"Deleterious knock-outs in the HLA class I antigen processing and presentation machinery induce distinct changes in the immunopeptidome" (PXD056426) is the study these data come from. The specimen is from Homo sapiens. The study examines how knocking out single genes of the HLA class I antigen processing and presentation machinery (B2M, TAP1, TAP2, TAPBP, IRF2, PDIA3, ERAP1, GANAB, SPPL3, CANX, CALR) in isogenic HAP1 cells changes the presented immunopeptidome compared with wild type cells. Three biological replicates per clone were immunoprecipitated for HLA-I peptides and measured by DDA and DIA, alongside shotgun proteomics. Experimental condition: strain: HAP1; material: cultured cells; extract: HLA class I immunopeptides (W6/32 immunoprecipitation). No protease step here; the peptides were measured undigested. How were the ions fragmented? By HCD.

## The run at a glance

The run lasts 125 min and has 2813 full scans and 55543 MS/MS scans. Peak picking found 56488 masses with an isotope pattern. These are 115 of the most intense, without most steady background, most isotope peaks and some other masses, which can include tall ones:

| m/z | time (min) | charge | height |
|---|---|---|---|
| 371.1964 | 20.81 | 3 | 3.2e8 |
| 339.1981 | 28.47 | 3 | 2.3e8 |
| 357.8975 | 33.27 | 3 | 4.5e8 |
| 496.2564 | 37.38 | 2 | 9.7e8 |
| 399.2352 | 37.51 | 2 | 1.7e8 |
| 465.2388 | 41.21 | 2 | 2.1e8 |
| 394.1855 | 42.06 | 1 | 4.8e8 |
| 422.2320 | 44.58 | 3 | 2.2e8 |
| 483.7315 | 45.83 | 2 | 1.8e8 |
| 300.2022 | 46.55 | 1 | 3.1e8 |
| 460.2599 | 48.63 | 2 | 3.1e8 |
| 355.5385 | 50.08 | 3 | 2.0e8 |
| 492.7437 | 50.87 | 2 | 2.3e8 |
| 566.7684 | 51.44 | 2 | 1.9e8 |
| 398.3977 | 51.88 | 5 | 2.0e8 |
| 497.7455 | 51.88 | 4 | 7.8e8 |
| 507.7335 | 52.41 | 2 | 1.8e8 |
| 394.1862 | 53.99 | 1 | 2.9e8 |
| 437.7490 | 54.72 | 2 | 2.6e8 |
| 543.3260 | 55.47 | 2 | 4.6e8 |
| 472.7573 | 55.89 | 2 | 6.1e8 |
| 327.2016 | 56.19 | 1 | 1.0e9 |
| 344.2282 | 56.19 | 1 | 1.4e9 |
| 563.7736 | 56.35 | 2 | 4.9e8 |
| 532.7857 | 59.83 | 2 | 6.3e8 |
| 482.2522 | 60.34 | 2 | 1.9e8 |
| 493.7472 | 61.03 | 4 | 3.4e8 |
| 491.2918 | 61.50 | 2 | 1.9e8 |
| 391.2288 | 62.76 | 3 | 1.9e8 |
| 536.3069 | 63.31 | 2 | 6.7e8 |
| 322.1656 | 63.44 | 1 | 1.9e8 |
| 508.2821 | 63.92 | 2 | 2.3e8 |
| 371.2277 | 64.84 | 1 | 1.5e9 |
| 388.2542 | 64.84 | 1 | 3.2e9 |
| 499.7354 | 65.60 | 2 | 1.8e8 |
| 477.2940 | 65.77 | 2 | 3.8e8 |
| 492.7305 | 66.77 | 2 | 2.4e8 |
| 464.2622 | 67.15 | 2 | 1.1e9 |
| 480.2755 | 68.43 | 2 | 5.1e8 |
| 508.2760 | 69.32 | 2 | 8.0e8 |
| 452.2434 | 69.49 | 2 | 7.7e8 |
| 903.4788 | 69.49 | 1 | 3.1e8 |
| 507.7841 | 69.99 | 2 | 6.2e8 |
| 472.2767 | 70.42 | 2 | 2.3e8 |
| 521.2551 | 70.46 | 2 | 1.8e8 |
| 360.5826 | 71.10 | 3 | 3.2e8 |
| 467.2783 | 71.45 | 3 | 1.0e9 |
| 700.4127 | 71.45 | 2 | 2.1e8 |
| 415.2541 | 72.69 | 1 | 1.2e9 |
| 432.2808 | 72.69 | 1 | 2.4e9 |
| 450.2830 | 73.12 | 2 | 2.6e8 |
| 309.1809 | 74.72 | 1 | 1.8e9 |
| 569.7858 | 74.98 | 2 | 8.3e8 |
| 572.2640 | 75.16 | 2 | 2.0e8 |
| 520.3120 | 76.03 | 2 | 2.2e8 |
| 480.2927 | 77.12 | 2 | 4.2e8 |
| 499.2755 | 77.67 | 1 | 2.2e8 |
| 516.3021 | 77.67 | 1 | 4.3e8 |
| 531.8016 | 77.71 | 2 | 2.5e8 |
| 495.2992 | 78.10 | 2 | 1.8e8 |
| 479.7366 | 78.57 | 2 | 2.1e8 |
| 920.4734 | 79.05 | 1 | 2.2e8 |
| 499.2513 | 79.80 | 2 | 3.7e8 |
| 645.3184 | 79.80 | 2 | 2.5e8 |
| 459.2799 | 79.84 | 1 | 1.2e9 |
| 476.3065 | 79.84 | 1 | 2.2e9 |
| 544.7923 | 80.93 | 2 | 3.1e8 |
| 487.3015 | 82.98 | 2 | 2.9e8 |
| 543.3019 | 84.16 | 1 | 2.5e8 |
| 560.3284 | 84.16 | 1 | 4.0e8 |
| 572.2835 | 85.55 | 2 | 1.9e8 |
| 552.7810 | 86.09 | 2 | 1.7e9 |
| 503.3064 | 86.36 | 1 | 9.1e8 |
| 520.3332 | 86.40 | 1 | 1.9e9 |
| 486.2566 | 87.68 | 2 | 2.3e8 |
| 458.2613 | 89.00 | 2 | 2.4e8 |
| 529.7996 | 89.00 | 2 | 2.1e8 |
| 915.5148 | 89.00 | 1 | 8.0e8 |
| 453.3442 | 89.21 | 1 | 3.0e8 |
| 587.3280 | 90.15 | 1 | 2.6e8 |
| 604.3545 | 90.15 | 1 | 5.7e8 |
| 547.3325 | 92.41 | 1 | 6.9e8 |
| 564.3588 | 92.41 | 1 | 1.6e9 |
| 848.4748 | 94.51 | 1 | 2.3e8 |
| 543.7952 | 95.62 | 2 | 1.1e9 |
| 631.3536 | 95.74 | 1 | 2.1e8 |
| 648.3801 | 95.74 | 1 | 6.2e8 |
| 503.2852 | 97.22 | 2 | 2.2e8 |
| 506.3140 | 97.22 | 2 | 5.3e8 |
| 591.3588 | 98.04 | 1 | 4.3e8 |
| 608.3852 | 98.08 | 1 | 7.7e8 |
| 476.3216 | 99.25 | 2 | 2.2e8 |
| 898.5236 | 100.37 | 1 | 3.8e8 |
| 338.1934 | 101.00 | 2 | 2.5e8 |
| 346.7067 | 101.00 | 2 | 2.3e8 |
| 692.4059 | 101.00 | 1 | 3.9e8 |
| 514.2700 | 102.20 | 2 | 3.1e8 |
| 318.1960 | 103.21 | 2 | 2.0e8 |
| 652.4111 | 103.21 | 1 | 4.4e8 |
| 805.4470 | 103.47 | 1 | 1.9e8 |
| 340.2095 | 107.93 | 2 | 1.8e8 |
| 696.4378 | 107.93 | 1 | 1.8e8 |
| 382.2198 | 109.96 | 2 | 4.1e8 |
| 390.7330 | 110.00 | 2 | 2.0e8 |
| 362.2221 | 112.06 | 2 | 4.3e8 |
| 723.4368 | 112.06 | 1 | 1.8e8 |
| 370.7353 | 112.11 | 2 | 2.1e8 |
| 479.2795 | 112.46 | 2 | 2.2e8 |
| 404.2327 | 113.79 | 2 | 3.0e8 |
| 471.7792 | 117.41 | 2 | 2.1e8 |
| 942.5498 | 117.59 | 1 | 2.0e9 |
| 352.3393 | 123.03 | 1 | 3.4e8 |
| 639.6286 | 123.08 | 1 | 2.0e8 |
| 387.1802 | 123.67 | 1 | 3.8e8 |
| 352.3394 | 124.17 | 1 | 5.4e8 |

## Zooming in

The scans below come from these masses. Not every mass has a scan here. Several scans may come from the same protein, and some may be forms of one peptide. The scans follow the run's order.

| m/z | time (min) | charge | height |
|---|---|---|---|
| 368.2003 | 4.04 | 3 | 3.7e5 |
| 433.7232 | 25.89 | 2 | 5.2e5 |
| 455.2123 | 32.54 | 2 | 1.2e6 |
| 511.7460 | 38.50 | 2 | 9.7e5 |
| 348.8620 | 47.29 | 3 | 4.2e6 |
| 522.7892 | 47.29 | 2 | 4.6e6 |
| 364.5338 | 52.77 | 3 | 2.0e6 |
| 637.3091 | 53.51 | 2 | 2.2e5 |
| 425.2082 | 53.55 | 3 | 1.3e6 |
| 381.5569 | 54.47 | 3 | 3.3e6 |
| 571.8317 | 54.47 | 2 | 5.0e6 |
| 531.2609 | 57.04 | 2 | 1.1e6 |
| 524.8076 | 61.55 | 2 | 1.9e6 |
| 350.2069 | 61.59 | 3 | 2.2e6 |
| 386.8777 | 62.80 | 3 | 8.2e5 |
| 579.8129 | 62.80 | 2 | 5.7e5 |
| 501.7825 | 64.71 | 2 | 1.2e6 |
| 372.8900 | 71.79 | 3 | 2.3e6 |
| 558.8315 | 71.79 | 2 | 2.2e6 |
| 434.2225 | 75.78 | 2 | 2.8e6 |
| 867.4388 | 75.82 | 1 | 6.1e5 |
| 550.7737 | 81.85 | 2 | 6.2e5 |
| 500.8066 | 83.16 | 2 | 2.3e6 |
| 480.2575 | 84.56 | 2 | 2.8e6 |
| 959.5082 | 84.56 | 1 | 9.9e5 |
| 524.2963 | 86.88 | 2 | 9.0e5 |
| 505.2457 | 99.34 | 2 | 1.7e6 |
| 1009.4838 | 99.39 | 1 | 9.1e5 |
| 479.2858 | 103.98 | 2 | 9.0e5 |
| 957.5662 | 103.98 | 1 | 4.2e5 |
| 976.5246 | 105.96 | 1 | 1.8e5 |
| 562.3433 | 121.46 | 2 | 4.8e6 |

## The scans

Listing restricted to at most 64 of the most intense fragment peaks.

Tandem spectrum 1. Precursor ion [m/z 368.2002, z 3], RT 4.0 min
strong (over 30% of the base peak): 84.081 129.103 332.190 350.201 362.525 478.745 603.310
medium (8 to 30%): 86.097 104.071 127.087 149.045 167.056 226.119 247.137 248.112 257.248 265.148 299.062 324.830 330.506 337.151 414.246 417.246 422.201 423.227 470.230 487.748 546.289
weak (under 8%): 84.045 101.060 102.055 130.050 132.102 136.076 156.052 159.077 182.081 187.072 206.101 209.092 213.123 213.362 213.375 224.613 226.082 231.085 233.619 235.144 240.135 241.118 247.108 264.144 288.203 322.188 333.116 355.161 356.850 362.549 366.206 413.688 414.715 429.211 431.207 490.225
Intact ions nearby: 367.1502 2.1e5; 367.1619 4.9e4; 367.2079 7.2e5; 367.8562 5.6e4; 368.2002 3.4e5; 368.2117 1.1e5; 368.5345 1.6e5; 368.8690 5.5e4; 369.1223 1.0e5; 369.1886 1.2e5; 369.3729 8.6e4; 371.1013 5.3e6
Possible sequences:
* KENKGEERL, probability 99%
Peak labels:
ion	m/z
immonium E-H2O	84.045
immonium K-NH3	84.081
immonium L/I	86.097
immonium E	102.055
y1	132.102
b2-H2O	240.135
b2-NH3	241.118
y2	288.203
b3-NH3	355.161
parent-NH3 3+	362.525
y6 2+	366.206
y7-NH3 2+	414.715
y3	417.246
y7 2+	423.227
internal ENKG	429.211
y8-H2O 2+	478.745
y8 2+	487.748
y4	546.289
y5	603.310

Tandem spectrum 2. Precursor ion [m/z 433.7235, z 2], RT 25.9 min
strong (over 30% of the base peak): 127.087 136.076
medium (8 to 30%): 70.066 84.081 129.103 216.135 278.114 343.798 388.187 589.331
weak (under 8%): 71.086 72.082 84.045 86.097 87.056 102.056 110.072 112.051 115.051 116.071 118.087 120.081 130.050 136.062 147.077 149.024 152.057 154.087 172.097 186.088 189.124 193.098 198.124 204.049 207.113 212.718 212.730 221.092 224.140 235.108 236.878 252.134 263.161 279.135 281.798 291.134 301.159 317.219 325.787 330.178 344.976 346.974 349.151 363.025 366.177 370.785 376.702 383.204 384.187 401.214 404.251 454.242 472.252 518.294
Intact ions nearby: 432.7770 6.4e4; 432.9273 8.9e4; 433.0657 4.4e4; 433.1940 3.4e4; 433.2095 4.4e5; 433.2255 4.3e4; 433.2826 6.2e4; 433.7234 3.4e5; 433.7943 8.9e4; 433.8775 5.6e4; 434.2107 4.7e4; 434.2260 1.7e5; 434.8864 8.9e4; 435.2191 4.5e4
Possible sequences:
* GGYANSKAV, probability 99%
Peak labels:
ion	m/z
immonium V	72.082
immonium K-NH3	84.081
a2	87.056
b2	115.051
y1	118.087
immonium Y	136.076
y2	189.124
b3	278.114
y3	317.219
internal NSK	330.178
b4	349.151
b8-H2O 2+	366.177
y7 2+	376.702
internal ANSK	401.214
y4	404.251
y5	518.294
y6	589.331

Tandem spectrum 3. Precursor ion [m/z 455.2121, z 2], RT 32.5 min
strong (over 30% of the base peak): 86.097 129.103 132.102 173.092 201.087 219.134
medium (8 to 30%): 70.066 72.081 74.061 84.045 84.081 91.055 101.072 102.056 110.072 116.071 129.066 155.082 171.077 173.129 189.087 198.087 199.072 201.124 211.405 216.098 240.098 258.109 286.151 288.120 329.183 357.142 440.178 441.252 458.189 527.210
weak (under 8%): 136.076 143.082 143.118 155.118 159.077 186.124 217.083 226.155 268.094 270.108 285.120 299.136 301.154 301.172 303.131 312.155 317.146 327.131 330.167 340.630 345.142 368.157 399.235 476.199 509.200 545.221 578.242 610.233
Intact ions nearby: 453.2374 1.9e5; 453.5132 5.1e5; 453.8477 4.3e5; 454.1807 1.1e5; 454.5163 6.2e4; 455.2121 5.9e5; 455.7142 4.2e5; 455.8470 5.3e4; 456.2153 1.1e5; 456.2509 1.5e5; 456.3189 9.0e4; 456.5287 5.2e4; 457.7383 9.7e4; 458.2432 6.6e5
Possible sequences:
* AESSTSQSL, probability 99%
Peak labels:
ion	m/z
immonium T	74.061
immonium E-H2O	84.045
immonium L/I	86.097
immonium Q	101.072
immonium E	102.056
y1	132.102
internal ST-H2O	171.077
a2	173.092
internal ST	189.087
internal SQ-H2O	198.087
internal ES-H2O	199.072
b2	201.087
y2-H2O	201.124
internal SQ	216.098
internal ES	217.083
y2	219.134
b3-H2O	270.108
internal SQS-H2O	285.120
b3	288.120
internal TSQ-H2O	299.136
internal SQS	303.131
internal TSQ	317.146
y3-H2O	329.183
y3-NH3	330.167
b4-H2O	357.142
b5-H2O	458.189
b5	476.199
b6-H2O	545.221

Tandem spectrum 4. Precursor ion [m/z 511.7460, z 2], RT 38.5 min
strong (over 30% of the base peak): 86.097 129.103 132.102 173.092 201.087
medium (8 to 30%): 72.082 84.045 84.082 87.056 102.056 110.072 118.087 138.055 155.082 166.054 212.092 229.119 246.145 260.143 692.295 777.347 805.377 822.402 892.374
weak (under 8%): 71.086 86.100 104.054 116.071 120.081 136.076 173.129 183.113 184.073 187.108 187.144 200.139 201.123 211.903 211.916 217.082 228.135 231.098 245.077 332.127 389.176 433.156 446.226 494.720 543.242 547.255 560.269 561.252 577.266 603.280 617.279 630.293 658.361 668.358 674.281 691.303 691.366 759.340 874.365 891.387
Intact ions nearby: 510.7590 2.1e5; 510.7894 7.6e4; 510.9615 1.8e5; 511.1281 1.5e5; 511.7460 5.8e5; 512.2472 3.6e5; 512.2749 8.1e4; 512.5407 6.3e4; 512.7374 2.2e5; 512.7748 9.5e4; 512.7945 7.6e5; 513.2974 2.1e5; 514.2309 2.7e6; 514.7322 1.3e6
Possible sequences:
* AEMKSTENL, probability 99%
Peak labels:
ion	m/z
immonium E-H2O	84.045
immonium K-NH3	84.082
immonium L/I	86.097
immonium N	87.056
immonium E	102.056
immonium M	104.054
y1	132.102
a2	173.092
b2	201.087
y2-H2O	228.135
y2-NH3	229.119
internal TE	231.098
y2	246.145
internal MK	260.143
b3	332.127
b7 2+	389.176
internal KSTE	446.226
b5	547.255
b6-H2O	630.293
y6	691.366
b7-H2O	759.340
b7	777.347
y7-NH3	805.377
y7	822.402
b8-NH3	874.365
b8	891.387

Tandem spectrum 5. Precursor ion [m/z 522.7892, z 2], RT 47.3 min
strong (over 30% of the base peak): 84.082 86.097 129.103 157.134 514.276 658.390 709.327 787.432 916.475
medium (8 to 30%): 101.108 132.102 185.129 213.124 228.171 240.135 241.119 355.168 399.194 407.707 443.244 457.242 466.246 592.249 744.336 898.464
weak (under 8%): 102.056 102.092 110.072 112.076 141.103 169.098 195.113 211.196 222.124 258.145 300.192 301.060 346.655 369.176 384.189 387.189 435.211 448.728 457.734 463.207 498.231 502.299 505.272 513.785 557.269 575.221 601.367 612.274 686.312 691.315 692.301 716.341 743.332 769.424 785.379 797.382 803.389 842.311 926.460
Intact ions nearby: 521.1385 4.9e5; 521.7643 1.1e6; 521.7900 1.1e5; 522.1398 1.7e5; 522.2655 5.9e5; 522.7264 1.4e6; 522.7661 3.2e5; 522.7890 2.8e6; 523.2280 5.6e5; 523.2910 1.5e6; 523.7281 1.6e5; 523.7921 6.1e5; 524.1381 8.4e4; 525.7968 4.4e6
Possible sequences:
* KEEGVRDVL, probability 99%
Peak labels:
ion	m/z
immonium K-NH3	84.082
immonium L/I	86.097
a1	101.108
immonium E	102.056
y1	132.102
b2-H2O	240.135
b2-NH3	241.119
b2	258.145
b3-H2O	369.176
b3	387.189
b7-NH3 2+	399.194
b7 2+	407.707
b8-NH3 2+	448.728
b8 2+	457.242
y4	502.299
parent-H2O 2+	513.785
parent-NH3 2+	514.276
y5	601.367
y6	658.390
y7-H2O	769.424
y7	787.432
b7-NH3	797.382
y8-H2O	898.464
y8	916.475

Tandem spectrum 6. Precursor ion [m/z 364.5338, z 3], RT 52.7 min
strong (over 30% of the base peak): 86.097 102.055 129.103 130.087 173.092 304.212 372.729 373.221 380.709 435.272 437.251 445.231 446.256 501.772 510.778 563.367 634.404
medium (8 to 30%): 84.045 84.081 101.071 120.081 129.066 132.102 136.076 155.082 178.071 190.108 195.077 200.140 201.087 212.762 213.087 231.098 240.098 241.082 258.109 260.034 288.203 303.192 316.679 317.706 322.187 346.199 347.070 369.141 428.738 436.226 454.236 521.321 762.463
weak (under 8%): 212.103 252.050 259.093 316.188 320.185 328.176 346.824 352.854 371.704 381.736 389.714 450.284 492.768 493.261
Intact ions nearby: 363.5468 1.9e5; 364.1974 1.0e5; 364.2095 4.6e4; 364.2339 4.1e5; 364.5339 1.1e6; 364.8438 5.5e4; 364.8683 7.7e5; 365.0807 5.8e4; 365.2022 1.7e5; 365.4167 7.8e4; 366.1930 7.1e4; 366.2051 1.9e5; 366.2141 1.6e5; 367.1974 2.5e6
Possible sequences:
* AEEQAKFRL, probability 99%
Peak labels:
ion	m/z
immonium E-H2O	84.045
immonium K-NH3	84.081
immonium L/I	86.097
immonium Q	101.071
immonium E	102.055
immonium F	120.081
y1	132.102
a2	173.092
internal AK	200.140
b2	201.087
internal EE-CO	231.098
internal EQ-H2O	240.098
internal EE-H2O	241.082
internal EQ	258.109
internal EE	259.093
y2	288.203
y5 2+	317.706
y6-NH3 2+	373.221
y6 2+	381.736
y3	435.272
y7-H2O 2+	437.251
y7 2+	446.256
y8-H2O 2+	501.772
y8 2+	510.778
y4	563.367
y5	634.404
y6	762.463

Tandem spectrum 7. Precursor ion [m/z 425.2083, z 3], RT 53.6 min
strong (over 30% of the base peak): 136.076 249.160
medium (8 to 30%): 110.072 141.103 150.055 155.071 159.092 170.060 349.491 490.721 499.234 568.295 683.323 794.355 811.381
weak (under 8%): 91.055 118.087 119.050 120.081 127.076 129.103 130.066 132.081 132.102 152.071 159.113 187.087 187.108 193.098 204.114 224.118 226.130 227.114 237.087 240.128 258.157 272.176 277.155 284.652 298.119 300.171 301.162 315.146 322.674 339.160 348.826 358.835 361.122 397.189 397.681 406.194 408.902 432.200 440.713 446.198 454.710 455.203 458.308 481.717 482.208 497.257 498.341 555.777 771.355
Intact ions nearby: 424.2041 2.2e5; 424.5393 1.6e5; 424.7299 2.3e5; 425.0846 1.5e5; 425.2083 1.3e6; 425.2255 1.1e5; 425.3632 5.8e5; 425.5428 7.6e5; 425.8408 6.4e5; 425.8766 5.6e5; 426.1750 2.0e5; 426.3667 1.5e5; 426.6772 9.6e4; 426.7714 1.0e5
Possible sequences:
* YLWQDNRAHA, probability 99%
Peak labels:
ion	m/z
immonium H	110.072
immonium Y	136.076
immonium W	159.092
y2	227.114
a2	249.160
internal LW-CO	272.176
b2	277.155
y5 2+	284.652
internal LW	300.171
internal WQ	315.146
y7-H2O 2+	397.189
y7-NH3 2+	397.681
y7 2+	406.194
y8-NH3 2+	490.721
y8 2+	499.234
y9 2+	555.777
y5	568.295
y6	683.323
y7-NH3	794.355
y7	811.381

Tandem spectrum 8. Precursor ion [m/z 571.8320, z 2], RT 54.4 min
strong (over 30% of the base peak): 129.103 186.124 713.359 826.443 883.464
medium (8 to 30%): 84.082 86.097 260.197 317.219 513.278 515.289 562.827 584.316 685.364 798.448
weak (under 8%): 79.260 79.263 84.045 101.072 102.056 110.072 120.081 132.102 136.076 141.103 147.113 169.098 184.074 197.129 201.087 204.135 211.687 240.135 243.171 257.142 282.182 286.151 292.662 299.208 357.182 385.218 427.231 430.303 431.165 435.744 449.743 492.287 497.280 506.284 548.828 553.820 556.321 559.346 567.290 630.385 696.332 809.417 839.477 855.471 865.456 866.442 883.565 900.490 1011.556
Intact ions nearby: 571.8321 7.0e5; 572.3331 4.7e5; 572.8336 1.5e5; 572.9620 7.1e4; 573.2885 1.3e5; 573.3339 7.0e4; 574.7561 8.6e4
Possible sequences:
* REVQAEIGKL, probability 99%
Peak labels:
ion	m/z
immonium E-H2O	84.045
immonium K-NH3	84.082
immonium L/I	86.097
immonium Q	101.072
immonium E	102.056
y1	132.102
internal GK	186.124
internal AE	201.087
y2-NH3	243.171
y2	260.197
b2	286.151
b5 2+	292.662
y3-H2O	299.208
y3	317.219
b6 2+	357.182
b3	385.218
y4	430.303
b9-H2O 2+	497.280
b9 2+	506.284
b4	513.278
a5	556.321
y5	559.346
parent-H2O 2+	562.827
b5-NH3	567.290
b5	584.316
y6	630.385
a6	685.364
b6-NH3	696.332
b6	713.359
a7	798.448
b7-NH3	809.417
b7	826.443
a8	855.471
b8-H2O	865.456
b8-NH3	866.442
b8	883.464
b9	1011.556

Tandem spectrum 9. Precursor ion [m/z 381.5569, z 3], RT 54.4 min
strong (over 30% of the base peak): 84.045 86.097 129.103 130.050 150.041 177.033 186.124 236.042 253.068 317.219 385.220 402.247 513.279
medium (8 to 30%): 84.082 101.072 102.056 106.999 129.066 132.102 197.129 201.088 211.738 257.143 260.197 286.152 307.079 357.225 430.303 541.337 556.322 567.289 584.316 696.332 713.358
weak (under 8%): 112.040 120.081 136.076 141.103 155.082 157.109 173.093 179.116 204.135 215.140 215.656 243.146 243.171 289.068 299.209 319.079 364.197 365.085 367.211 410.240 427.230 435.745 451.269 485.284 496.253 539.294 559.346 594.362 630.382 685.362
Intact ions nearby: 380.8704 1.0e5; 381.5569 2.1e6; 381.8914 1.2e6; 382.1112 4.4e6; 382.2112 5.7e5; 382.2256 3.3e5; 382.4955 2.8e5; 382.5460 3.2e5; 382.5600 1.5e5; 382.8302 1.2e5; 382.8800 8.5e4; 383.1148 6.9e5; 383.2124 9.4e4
The same neutral mass as scan 8, in a different charge state and at about the same time. The peaks in common include that scan's b5, b6, y1, y2, y3, y4, y5 and y6.
Possible sequences:
* REVQAEIGKL, probability 99%
Peak labels:
ion	m/z
immonium E-H2O	84.045
immonium K-NH3	84.082
immonium L/I	86.097
immonium Q	101.072
immonium E	102.056
y1	132.102
y4 2+	215.656
y2-NH3	243.171
b4 2+	257.143
y2	260.197
b2	286.152
y3-H2O	299.209
y3	317.219
a3	357.225
b3-H2O	367.211
b3	385.220
y4	430.303
a4	485.284
b4-NH3	496.253
b4	513.279
y5-H2O	541.337
a5	556.322
y5	559.346
b5-NH3	567.289
b5	584.316
y6	630.382
a6	685.362
b6-NH3	696.332
b6	713.358

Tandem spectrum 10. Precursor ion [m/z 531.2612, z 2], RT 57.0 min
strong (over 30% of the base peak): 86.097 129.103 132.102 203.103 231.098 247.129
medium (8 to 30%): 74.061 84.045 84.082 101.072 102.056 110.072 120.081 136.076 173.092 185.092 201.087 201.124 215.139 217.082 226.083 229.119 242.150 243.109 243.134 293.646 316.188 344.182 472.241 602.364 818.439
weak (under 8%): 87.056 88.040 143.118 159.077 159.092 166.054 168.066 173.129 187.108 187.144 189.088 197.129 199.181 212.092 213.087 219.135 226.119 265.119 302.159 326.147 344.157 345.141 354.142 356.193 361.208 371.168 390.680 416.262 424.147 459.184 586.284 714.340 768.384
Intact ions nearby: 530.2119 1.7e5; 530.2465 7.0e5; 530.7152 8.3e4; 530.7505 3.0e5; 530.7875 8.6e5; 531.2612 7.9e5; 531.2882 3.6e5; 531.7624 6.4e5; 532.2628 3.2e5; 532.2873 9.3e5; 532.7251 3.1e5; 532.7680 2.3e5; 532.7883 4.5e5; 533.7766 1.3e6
Possible sequences:
* TEIQNQTDL, probability 99%
Peak labels:
ion	m/z
a1	74.061
immonium E-H2O	84.045
immonium L/I	86.097
immonium N	87.056
immonium D	88.040
immonium Q	101.072
immonium E	102.056
y1	132.102
internal TD-CO	189.088
a2	203.103
b2-H2O	213.087
internal EI-CO	215.139
internal TD	217.082
y2-H2O	229.119
b2	231.098
internal IQ	242.150
internal QN	243.109
internal EI	243.134
y2	247.129
a3	316.188
internal NQT-H2O	326.147
internal NQT	344.157
b3	344.182
internal QTD	345.141
internal IQN	356.193
internal QNQ	371.168
internal NQTD	459.184
b4	472.241
b5	586.284
b6	714.340

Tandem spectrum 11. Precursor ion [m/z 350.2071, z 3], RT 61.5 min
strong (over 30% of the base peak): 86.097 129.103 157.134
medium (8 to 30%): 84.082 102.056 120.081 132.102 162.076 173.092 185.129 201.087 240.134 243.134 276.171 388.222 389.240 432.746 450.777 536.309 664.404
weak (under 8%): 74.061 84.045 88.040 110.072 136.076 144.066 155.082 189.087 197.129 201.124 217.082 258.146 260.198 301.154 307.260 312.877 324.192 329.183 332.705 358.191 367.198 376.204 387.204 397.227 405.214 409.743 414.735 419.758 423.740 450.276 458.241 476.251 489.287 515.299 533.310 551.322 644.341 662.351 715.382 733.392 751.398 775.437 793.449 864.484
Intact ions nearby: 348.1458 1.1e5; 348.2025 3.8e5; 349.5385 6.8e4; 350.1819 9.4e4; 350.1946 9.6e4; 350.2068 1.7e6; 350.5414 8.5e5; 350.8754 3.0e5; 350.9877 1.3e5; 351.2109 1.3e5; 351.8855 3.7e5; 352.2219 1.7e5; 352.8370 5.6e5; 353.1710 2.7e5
Possible sequences:
* ALAEKFKEL, probability 99%
Peak labels:
ion	m/z
immonium E-H2O	84.045
immonium K-NH3	84.082
immonium L/I	86.097
immonium E	102.056
immonium F	120.081
y1	132.102
a2	157.134
internal AE-CO	173.092
b2	185.129
internal AE	201.087
internal EK-H2O	240.134
y2-H2O	243.134
internal EK	258.146
internal KF	276.171
y5-NH3 2+	324.192
internal AEK	329.183
y5 2+	332.705
b4-H2O	367.198
internal EKF-H2O	387.204
y6-H2O 2+	388.222
y3	389.240
y6 2+	397.227
internal EKF	405.214
y7-H2O 2+	423.740
y7 2+	432.746
internal AEKF	476.251
y8 2+	489.287
internal EKFK	533.310
y4	536.309
y5	664.404
y6-H2O	775.437
y6	793.449
y7	864.484

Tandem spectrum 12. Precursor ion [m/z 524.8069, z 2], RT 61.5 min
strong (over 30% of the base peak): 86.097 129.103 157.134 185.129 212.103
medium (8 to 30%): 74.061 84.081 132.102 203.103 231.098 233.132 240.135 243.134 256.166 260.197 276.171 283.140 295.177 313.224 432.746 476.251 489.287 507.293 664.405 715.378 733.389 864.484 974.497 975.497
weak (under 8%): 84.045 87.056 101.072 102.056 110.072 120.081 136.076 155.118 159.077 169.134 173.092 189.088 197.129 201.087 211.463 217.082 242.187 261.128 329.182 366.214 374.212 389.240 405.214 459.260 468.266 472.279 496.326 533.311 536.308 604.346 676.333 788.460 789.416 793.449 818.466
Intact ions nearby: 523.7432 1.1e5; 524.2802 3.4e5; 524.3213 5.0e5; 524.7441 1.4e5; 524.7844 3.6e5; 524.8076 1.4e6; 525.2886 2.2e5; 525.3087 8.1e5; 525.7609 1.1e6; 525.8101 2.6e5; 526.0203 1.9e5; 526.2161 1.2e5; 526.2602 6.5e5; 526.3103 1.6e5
The same neutral mass as scan 11, in a different charge state and at about the same time. Recurring here: scan 11's y1, y3, y4, y5, y6, y7, y7 2+ and y8 2+.
Possible sequences:
* ALAEKFKEL, probability 98%
Peak labels:
ion	m/z
immonium E-H2O	84.045
immonium K-NH3	84.081
immonium L/I	86.097
immonium E	102.056
immonium F	120.081
y1	132.102
a2	157.134
internal AE-CO	173.092
b2	185.129
internal AE	201.087
y2-H2O	243.134
b3	256.166
internal KF	276.171
internal AEK	329.182
y3	389.240
internal EKF	405.214
y7 2+	432.746
b8 2+	459.260
internal AEKF	476.251
y8 2+	489.287
internal EKFK	533.311
y4	536.308
y5	664.405
y6	793.449
y7	864.484

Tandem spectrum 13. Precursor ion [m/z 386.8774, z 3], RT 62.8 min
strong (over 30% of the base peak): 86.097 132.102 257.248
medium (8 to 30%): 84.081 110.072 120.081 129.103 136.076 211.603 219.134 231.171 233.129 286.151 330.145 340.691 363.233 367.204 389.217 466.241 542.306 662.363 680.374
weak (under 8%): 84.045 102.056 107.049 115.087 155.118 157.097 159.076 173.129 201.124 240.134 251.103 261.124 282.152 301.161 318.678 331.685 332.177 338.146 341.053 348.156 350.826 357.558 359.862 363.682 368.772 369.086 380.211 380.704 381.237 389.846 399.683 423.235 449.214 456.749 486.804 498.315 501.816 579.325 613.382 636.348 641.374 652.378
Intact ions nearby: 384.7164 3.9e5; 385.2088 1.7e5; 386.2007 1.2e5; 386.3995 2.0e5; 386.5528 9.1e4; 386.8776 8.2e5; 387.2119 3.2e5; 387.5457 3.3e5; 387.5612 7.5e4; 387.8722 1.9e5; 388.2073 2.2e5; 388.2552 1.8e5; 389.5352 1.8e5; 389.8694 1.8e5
Possible sequences:
* KEAHLTPYSL, probability 99%
Peak labels:
ion	m/z
immonium E-H2O	84.045
immonium K-NH3	84.081
immonium L/I	86.097
immonium E	102.056
immonium H	110.072
y1	132.102
immonium Y	136.076
y2-H2O	201.124
y2	219.134
internal PY-CO	233.129
b2-H2O	240.134
internal YS	251.103
internal PY	261.124
internal PYS-H2O	330.145
b6-H2O 2+	331.685
b6-NH3 2+	332.177
internal EAH	338.146
b6 2+	340.691
internal PYS	348.156
b7-H2O 2+	380.211
b7-NH3 2+	380.704
b7 2+	389.217
internal AHLT	423.235
b4-NH3	449.214
b4	466.241
b5	579.325
a6	652.378
b6-H2O	662.363
b6	680.374

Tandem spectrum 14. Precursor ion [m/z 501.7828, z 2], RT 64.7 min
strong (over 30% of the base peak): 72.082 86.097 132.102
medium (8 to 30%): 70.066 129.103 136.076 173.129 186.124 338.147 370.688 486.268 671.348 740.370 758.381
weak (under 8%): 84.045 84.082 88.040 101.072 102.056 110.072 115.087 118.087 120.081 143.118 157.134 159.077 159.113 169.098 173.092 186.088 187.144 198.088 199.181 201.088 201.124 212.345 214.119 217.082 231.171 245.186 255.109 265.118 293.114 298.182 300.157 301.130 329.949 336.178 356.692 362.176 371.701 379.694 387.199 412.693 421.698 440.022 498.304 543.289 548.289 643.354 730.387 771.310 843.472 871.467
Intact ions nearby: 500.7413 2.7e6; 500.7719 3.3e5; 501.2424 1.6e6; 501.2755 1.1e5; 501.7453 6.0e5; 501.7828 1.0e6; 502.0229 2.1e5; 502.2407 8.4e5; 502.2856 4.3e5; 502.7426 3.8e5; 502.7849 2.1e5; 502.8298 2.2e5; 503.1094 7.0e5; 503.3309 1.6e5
Possible sequences:
* RETVGQSLL, probability 99%
Peak labels:
ion	m/z
immonium V	72.082
immonium E-H2O	84.045
immonium L/I	86.097
immonium Q	101.072
immonium E	102.056
y1	132.102
internal TV-CO	173.129
internal GQ	186.088
internal TV	201.124
y2	245.186
b6 2+	336.178
b7-H2O 2+	370.688
b7 2+	379.694
b3	387.199
b4	486.268
b5	543.289
a6	643.354
b6	671.348
a7	730.387
b7-H2O	740.370
b7	758.381
a8	843.472
b8	871.467

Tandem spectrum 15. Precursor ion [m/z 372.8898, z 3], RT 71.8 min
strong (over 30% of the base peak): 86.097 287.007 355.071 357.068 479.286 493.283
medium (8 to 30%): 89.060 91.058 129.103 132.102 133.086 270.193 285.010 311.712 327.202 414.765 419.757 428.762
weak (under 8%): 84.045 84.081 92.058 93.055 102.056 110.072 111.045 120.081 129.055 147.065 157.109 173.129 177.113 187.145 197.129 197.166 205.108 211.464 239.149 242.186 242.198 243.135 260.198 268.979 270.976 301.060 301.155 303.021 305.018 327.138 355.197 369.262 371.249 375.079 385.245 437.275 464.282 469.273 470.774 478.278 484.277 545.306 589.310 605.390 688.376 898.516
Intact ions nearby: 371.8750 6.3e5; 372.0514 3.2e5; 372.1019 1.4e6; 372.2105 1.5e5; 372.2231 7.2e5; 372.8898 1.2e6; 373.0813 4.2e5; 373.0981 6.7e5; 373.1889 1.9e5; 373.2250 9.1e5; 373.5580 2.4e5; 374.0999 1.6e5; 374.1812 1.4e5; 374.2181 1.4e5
Possible sequences:
* RIVPRFSEL, probability 99%
Peak labels:
ion	m/z
immonium E-H2O	84.045
immonium L/I	86.097
immonium E	102.056
immonium F	120.081
y1	132.102
a2	242.198
y2-H2O	243.135
b2	270.193
b5 2+	311.712
b3	369.262
b6 2+	385.245
b7-H2O 2+	419.757
b7 2+	428.762
b8-H2O 2+	484.277
b8 2+	493.283
b5-NH3	605.390

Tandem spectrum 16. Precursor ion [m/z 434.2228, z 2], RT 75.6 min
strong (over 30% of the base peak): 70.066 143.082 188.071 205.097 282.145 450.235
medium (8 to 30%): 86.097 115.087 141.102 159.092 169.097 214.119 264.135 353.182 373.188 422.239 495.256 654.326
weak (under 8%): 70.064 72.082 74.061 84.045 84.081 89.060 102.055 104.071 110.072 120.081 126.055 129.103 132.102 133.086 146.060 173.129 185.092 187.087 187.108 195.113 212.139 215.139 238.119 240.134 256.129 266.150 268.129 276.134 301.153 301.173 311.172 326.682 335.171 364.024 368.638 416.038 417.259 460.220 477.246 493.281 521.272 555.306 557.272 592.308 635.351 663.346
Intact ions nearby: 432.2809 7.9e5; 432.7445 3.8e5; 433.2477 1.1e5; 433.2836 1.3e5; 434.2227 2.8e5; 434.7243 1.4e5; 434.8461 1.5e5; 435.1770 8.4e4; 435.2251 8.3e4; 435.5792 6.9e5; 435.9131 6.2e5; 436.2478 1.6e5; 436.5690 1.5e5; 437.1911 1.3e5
Possible sequences:
* AAAPPSPAW, probability 99%
Peak labels:
ion	m/z
immonium P	70.066
a2	115.087
b2	143.082
immonium W	159.092
y1-H2O	187.087
y1	205.097
b3	214.119
internal SPA-H2O	238.119
internal AAP	240.134
internal SPA	256.129
internal PPS-H2O	264.135
internal APP	266.150
y2	276.134
internal PPS	282.145
b4	311.172
internal APPS	353.182
y3	373.188
internal PPSPA	450.235
y4	460.220
b6-H2O	477.246
b6	495.256
y5	557.272
b7	592.308
a8	635.351
y6	654.326
b8	663.346

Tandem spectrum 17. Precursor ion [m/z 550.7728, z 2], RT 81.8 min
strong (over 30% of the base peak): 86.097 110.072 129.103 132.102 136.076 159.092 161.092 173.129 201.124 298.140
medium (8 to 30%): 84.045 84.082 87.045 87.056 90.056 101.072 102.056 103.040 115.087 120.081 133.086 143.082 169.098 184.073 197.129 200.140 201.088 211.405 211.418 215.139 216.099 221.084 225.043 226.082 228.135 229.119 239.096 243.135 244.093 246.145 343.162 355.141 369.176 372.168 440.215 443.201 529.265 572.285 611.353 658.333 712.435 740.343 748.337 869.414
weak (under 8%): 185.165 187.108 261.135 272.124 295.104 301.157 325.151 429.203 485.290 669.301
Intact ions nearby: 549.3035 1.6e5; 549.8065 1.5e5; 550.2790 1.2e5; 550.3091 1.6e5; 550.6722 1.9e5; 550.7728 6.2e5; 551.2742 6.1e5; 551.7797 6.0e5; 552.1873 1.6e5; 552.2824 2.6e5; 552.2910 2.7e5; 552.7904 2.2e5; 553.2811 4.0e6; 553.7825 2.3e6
Possible sequences:
* SLWGQPAEAAA, probability 99%
Peak labels:
ion	m/z
immonium E-H2O	84.045
immonium L/I	86.097
y1	90.056
immonium Q	101.072
immonium E	102.056
y2-H2O	143.082
immonium W	159.092
y2	161.092
a2	173.129
b2	201.124
internal AEA	272.124
internal PAE	298.140
y4-H2O	343.162
internal PAEA	369.176
internal WGQ	372.168
internal PAEAA	440.215
y6	529.265
b5	572.285
b8	869.414

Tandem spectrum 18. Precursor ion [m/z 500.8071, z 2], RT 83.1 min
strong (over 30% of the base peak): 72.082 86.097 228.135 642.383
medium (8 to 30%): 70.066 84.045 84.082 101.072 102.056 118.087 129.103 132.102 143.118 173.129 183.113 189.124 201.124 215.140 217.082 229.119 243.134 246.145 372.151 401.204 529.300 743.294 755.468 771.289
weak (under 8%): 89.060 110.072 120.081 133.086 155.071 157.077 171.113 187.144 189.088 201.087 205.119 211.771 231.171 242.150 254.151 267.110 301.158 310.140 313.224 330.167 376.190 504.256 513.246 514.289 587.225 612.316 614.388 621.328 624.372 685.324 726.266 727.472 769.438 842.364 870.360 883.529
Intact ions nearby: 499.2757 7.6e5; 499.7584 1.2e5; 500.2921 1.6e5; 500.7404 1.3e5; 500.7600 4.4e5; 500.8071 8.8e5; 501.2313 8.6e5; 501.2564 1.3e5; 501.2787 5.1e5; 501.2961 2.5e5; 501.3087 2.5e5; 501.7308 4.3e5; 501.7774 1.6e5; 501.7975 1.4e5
Possible sequences:
* KLASELIQV, probability 98%
Peak labels:
ion	m/z
immonium V	72.082
immonium E-H2O	84.045
immonium K-NH3	84.082
immonium L/I	86.097
immonium Q	101.072
immonium E	102.056
y1	118.087
internal SE-CO	189.088
internal EL-CO	215.140
internal SE	217.082
y2-H2O	228.135
y2-NH3	229.119
internal IQ	242.150
internal EL	243.134
y2	246.145
b3	313.224
internal SEL	330.167
internal LASE	401.204
b5	529.300
a6	614.388
b6-H2O	624.372
b6	642.383
a7	727.472
b7	755.468
b8	883.529

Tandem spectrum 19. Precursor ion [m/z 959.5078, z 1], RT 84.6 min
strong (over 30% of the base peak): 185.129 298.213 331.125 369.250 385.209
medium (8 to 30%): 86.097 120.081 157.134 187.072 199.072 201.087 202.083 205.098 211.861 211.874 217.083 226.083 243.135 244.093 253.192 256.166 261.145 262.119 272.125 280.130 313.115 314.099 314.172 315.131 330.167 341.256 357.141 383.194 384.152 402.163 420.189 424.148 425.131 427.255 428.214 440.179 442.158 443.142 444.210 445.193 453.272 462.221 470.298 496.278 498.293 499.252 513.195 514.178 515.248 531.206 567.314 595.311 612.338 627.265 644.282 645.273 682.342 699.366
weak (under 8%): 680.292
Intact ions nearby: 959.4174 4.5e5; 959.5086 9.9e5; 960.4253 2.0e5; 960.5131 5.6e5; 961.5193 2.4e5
Possible sequences:
* ALLAENSEL, probability 99%
Peak labels:
ion	m/z
immonium L/I	86.097
a2	157.134
b2	185.129
y2-H2O	243.135
y2	261.145
b3	298.213
internal ENS-H2O	313.115
internal LAE	314.172
internal AEN	315.131
y3-H2O	330.167
internal ENS	331.125
a4	341.256
b4	369.250
internal AENS	402.163
internal LLAE	427.255
internal LAEN	428.214
y4-H2O	444.210
y4-NH3	445.193
y4	462.221
a5	470.298
b5	498.293
b6-NH3	595.311
b6	612.338
y6-NH3	645.273
b7-NH3	682.342
b7	699.366

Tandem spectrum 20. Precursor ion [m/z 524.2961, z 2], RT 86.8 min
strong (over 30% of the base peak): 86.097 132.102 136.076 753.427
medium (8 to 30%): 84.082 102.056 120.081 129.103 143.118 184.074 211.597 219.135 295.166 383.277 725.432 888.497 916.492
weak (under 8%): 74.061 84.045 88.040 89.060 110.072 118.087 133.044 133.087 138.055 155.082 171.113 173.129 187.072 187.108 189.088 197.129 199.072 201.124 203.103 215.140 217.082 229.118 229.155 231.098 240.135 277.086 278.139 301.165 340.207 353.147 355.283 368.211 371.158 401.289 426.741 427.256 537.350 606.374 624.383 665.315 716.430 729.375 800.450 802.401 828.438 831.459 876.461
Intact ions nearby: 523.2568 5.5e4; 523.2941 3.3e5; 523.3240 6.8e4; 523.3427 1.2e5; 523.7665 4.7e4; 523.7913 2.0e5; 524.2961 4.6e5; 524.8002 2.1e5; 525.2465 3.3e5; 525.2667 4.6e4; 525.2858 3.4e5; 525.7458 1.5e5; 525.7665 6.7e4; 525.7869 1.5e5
Possible sequences:
* RLLPGSEYL, probability 99%
Peak labels:
ion	m/z
immonium E-H2O	84.045
immonium L/I	86.097
immonium E	102.056
y1	132.102
immonium Y	136.076
internal PG	155.082
internal SE-CO	189.088
internal SE-H2O	199.072
internal SE	217.082
y2	295.166
a3	355.283
b7-H2O 2+	368.211
internal PGSE	371.158
b3	383.277
b5	537.350
b6-H2O	606.374
b6	624.383
y6	665.315
a7	725.432
b7	753.427
a8	888.497
b8	916.492

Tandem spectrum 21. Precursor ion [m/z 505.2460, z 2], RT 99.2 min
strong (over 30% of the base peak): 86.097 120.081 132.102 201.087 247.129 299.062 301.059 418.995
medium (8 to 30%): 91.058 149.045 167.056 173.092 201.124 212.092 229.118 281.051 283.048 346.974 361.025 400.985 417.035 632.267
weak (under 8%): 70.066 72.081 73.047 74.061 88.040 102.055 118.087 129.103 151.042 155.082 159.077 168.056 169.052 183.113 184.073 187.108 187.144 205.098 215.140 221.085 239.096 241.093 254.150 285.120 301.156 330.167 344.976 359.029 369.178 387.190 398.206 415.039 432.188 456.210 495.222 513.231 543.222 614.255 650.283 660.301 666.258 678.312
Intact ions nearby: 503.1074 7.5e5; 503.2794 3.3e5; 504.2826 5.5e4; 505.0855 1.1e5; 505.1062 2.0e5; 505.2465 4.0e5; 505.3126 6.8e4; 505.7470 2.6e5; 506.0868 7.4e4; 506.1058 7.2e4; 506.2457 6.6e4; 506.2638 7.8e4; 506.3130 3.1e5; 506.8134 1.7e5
Possible sequences:
* AEFGSGTLDL, probability 90%
Peak labels:
ion	m/z
immonium T	74.061
immonium L/I	86.097
immonium D	88.040
immonium E	102.055
immonium F	120.081
y1	132.102
internal GT	159.077
a2	173.092
internal TL-CO	187.144
b2	201.087
internal FG	205.098
internal TL	215.140
y2-H2O	229.118
y2	247.129
internal TLD	330.167
internal GTLD	387.190
b7-H2O	632.267
b7	650.283

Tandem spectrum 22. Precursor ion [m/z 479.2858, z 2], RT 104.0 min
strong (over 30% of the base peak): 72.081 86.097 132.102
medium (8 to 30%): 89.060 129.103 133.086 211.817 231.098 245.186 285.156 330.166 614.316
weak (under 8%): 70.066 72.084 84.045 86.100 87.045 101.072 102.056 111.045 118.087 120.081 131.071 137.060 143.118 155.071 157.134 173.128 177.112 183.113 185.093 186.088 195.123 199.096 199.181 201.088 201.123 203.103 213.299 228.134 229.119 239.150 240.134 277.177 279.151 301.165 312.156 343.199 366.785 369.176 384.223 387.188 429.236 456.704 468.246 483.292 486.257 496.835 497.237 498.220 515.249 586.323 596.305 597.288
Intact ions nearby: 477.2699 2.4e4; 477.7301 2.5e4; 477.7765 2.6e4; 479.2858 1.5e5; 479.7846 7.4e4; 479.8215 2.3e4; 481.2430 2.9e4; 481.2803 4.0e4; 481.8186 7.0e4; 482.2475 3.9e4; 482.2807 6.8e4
Possible sequences:
* TEVVQGVLL, probability 85%
* IDISGQVIL, probability 10%
Peak labels (best match):
ion	m/z
immonium V	72.081
immonium E-H2O	84.045
immonium L/I	86.097
immonium Q	101.072
immonium E	102.056
y1	132.102
internal QG	186.088
internal EV-CO	201.123
a2	203.103
internal VQ	228.134
internal EV	229.119
b2	231.098
y2	245.186
internal VQG	285.156
b3-H2O	312.156
b3	330.166
internal VVQG	384.223
b4	429.236
a6	586.323
b6-H2O	596.305
b6-NH3	597.288
b6	614.316

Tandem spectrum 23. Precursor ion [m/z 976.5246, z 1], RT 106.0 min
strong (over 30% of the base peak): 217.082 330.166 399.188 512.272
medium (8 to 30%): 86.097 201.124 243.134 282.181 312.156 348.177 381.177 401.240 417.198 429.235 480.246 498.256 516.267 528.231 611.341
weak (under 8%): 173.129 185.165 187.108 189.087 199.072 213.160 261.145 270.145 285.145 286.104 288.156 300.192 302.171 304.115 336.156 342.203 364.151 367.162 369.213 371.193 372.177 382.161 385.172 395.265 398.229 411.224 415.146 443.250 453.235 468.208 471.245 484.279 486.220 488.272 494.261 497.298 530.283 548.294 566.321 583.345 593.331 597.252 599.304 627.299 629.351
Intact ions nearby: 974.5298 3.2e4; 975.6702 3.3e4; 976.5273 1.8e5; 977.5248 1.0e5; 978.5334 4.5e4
Possible sequences:
* SELVSISEL, probability 99%
Peak labels:
ion	m/z
immonium L/I	86.097
internal SI-CO	173.129
internal LV-CO	185.165
internal VS	187.108
a2	189.087
internal SI	201.124
internal LV	213.160
b2	217.082
y2-H2O	243.134
y2	261.145
internal SIS-H2O	270.145
internal LVS-H2O	282.181
internal SIS	288.156
internal LVS	300.192
a3	302.171
b3	330.166
internal ELV	342.203
y3	348.177
a4	401.240
b4-H2O	411.224
internal SISE	417.198
b4	429.235
y4-H2O	443.250
a5	488.272
b5-H2O	498.256
b5	516.267
y5-H2O	530.283
y5	548.294
b6-H2O	611.341
b6	629.351

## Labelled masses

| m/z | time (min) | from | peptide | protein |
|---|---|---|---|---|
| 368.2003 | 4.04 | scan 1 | KENKGEERL | HK2 |
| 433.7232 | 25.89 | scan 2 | GGYANSKAV | WDR82 |
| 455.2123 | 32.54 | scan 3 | AESSTSQSL | NUP153 |
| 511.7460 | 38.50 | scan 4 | AEMKSTENL | ZGRF1 |
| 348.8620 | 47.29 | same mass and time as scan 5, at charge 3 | KEEGVRDVL | IARS1 |
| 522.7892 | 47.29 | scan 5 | KEEGVRDVL | IARS1 |
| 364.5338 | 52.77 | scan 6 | AEEQAKFRL | SIN3A |
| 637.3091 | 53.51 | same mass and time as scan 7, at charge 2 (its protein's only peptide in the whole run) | YLWQDNRAHA | GALNT16 (rests on one peptide) |
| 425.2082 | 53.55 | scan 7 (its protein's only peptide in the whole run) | YLWQDNRAHA | GALNT16 (rests on one peptide) |
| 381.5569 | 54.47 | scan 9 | REVQAEIGKL | RNF40 |
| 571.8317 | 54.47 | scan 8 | REVQAEIGKL | RNF40 |
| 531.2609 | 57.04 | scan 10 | TEIQNQTDL | IARS1 |
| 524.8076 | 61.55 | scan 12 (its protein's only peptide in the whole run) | ALAEKFKEL | RRP36 (rests on one peptide) |
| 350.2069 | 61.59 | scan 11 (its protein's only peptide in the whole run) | ALAEKFKEL | RRP36 (rests on one peptide) |
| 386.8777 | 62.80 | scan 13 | KEAHLTPYSL | RFC1 |
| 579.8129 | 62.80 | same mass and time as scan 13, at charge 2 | KEAHLTPYSL | RFC1 |
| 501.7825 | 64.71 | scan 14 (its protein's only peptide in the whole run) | RETVGQSLL | SYTL4 (rests on one peptide) |
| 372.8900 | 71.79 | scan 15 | RIVPRFSEL | CCT5 |
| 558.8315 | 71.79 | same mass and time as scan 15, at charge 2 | RIVPRFSEL | CCT5 |
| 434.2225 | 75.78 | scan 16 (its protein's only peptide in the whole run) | AAAPPSPAW | KLF13 (rests on one peptide) |
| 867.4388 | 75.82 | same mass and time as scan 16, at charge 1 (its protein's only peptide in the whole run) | AAAPPSPAW | KLF13 (rests on one peptide) |
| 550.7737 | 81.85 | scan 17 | SLWGQPAEAAA | COL4A5 |
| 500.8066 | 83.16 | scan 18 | KLASELIQV | ZGRF1 |
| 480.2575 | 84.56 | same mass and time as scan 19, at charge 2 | ALLAENSEL | ATF6B |
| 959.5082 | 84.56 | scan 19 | ALLAENSEL | ATF6B |
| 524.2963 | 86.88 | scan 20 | RLLPGSEYL | RPAP1 |
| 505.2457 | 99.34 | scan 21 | AEFGSGTLDL | EPPK1 |
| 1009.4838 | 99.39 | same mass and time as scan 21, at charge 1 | AEFGSGTLDL | EPPK1 |
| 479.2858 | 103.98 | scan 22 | TEVVQGVLL | EIF3H |
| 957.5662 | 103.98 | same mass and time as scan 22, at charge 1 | TEVVQGVLL | EIF3H |
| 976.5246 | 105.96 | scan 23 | SELVSISEL | EIF4G2 |
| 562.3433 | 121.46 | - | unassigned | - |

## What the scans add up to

- Scans 4 and 18: 2 peptides of 5'-3' DNA helicase ZGRF1 (ZGRF1, Q86YA3). These scans cover residues 303-311 and 1604-1612 of its 2104 residues.
- Scans 5 and 10: 2 peptides of Isoleucine--tRNA ligase, cytoplasmic (IARS1, P41252). These scans cover residues 641-649 and 1136-1144 of its 1262 residues.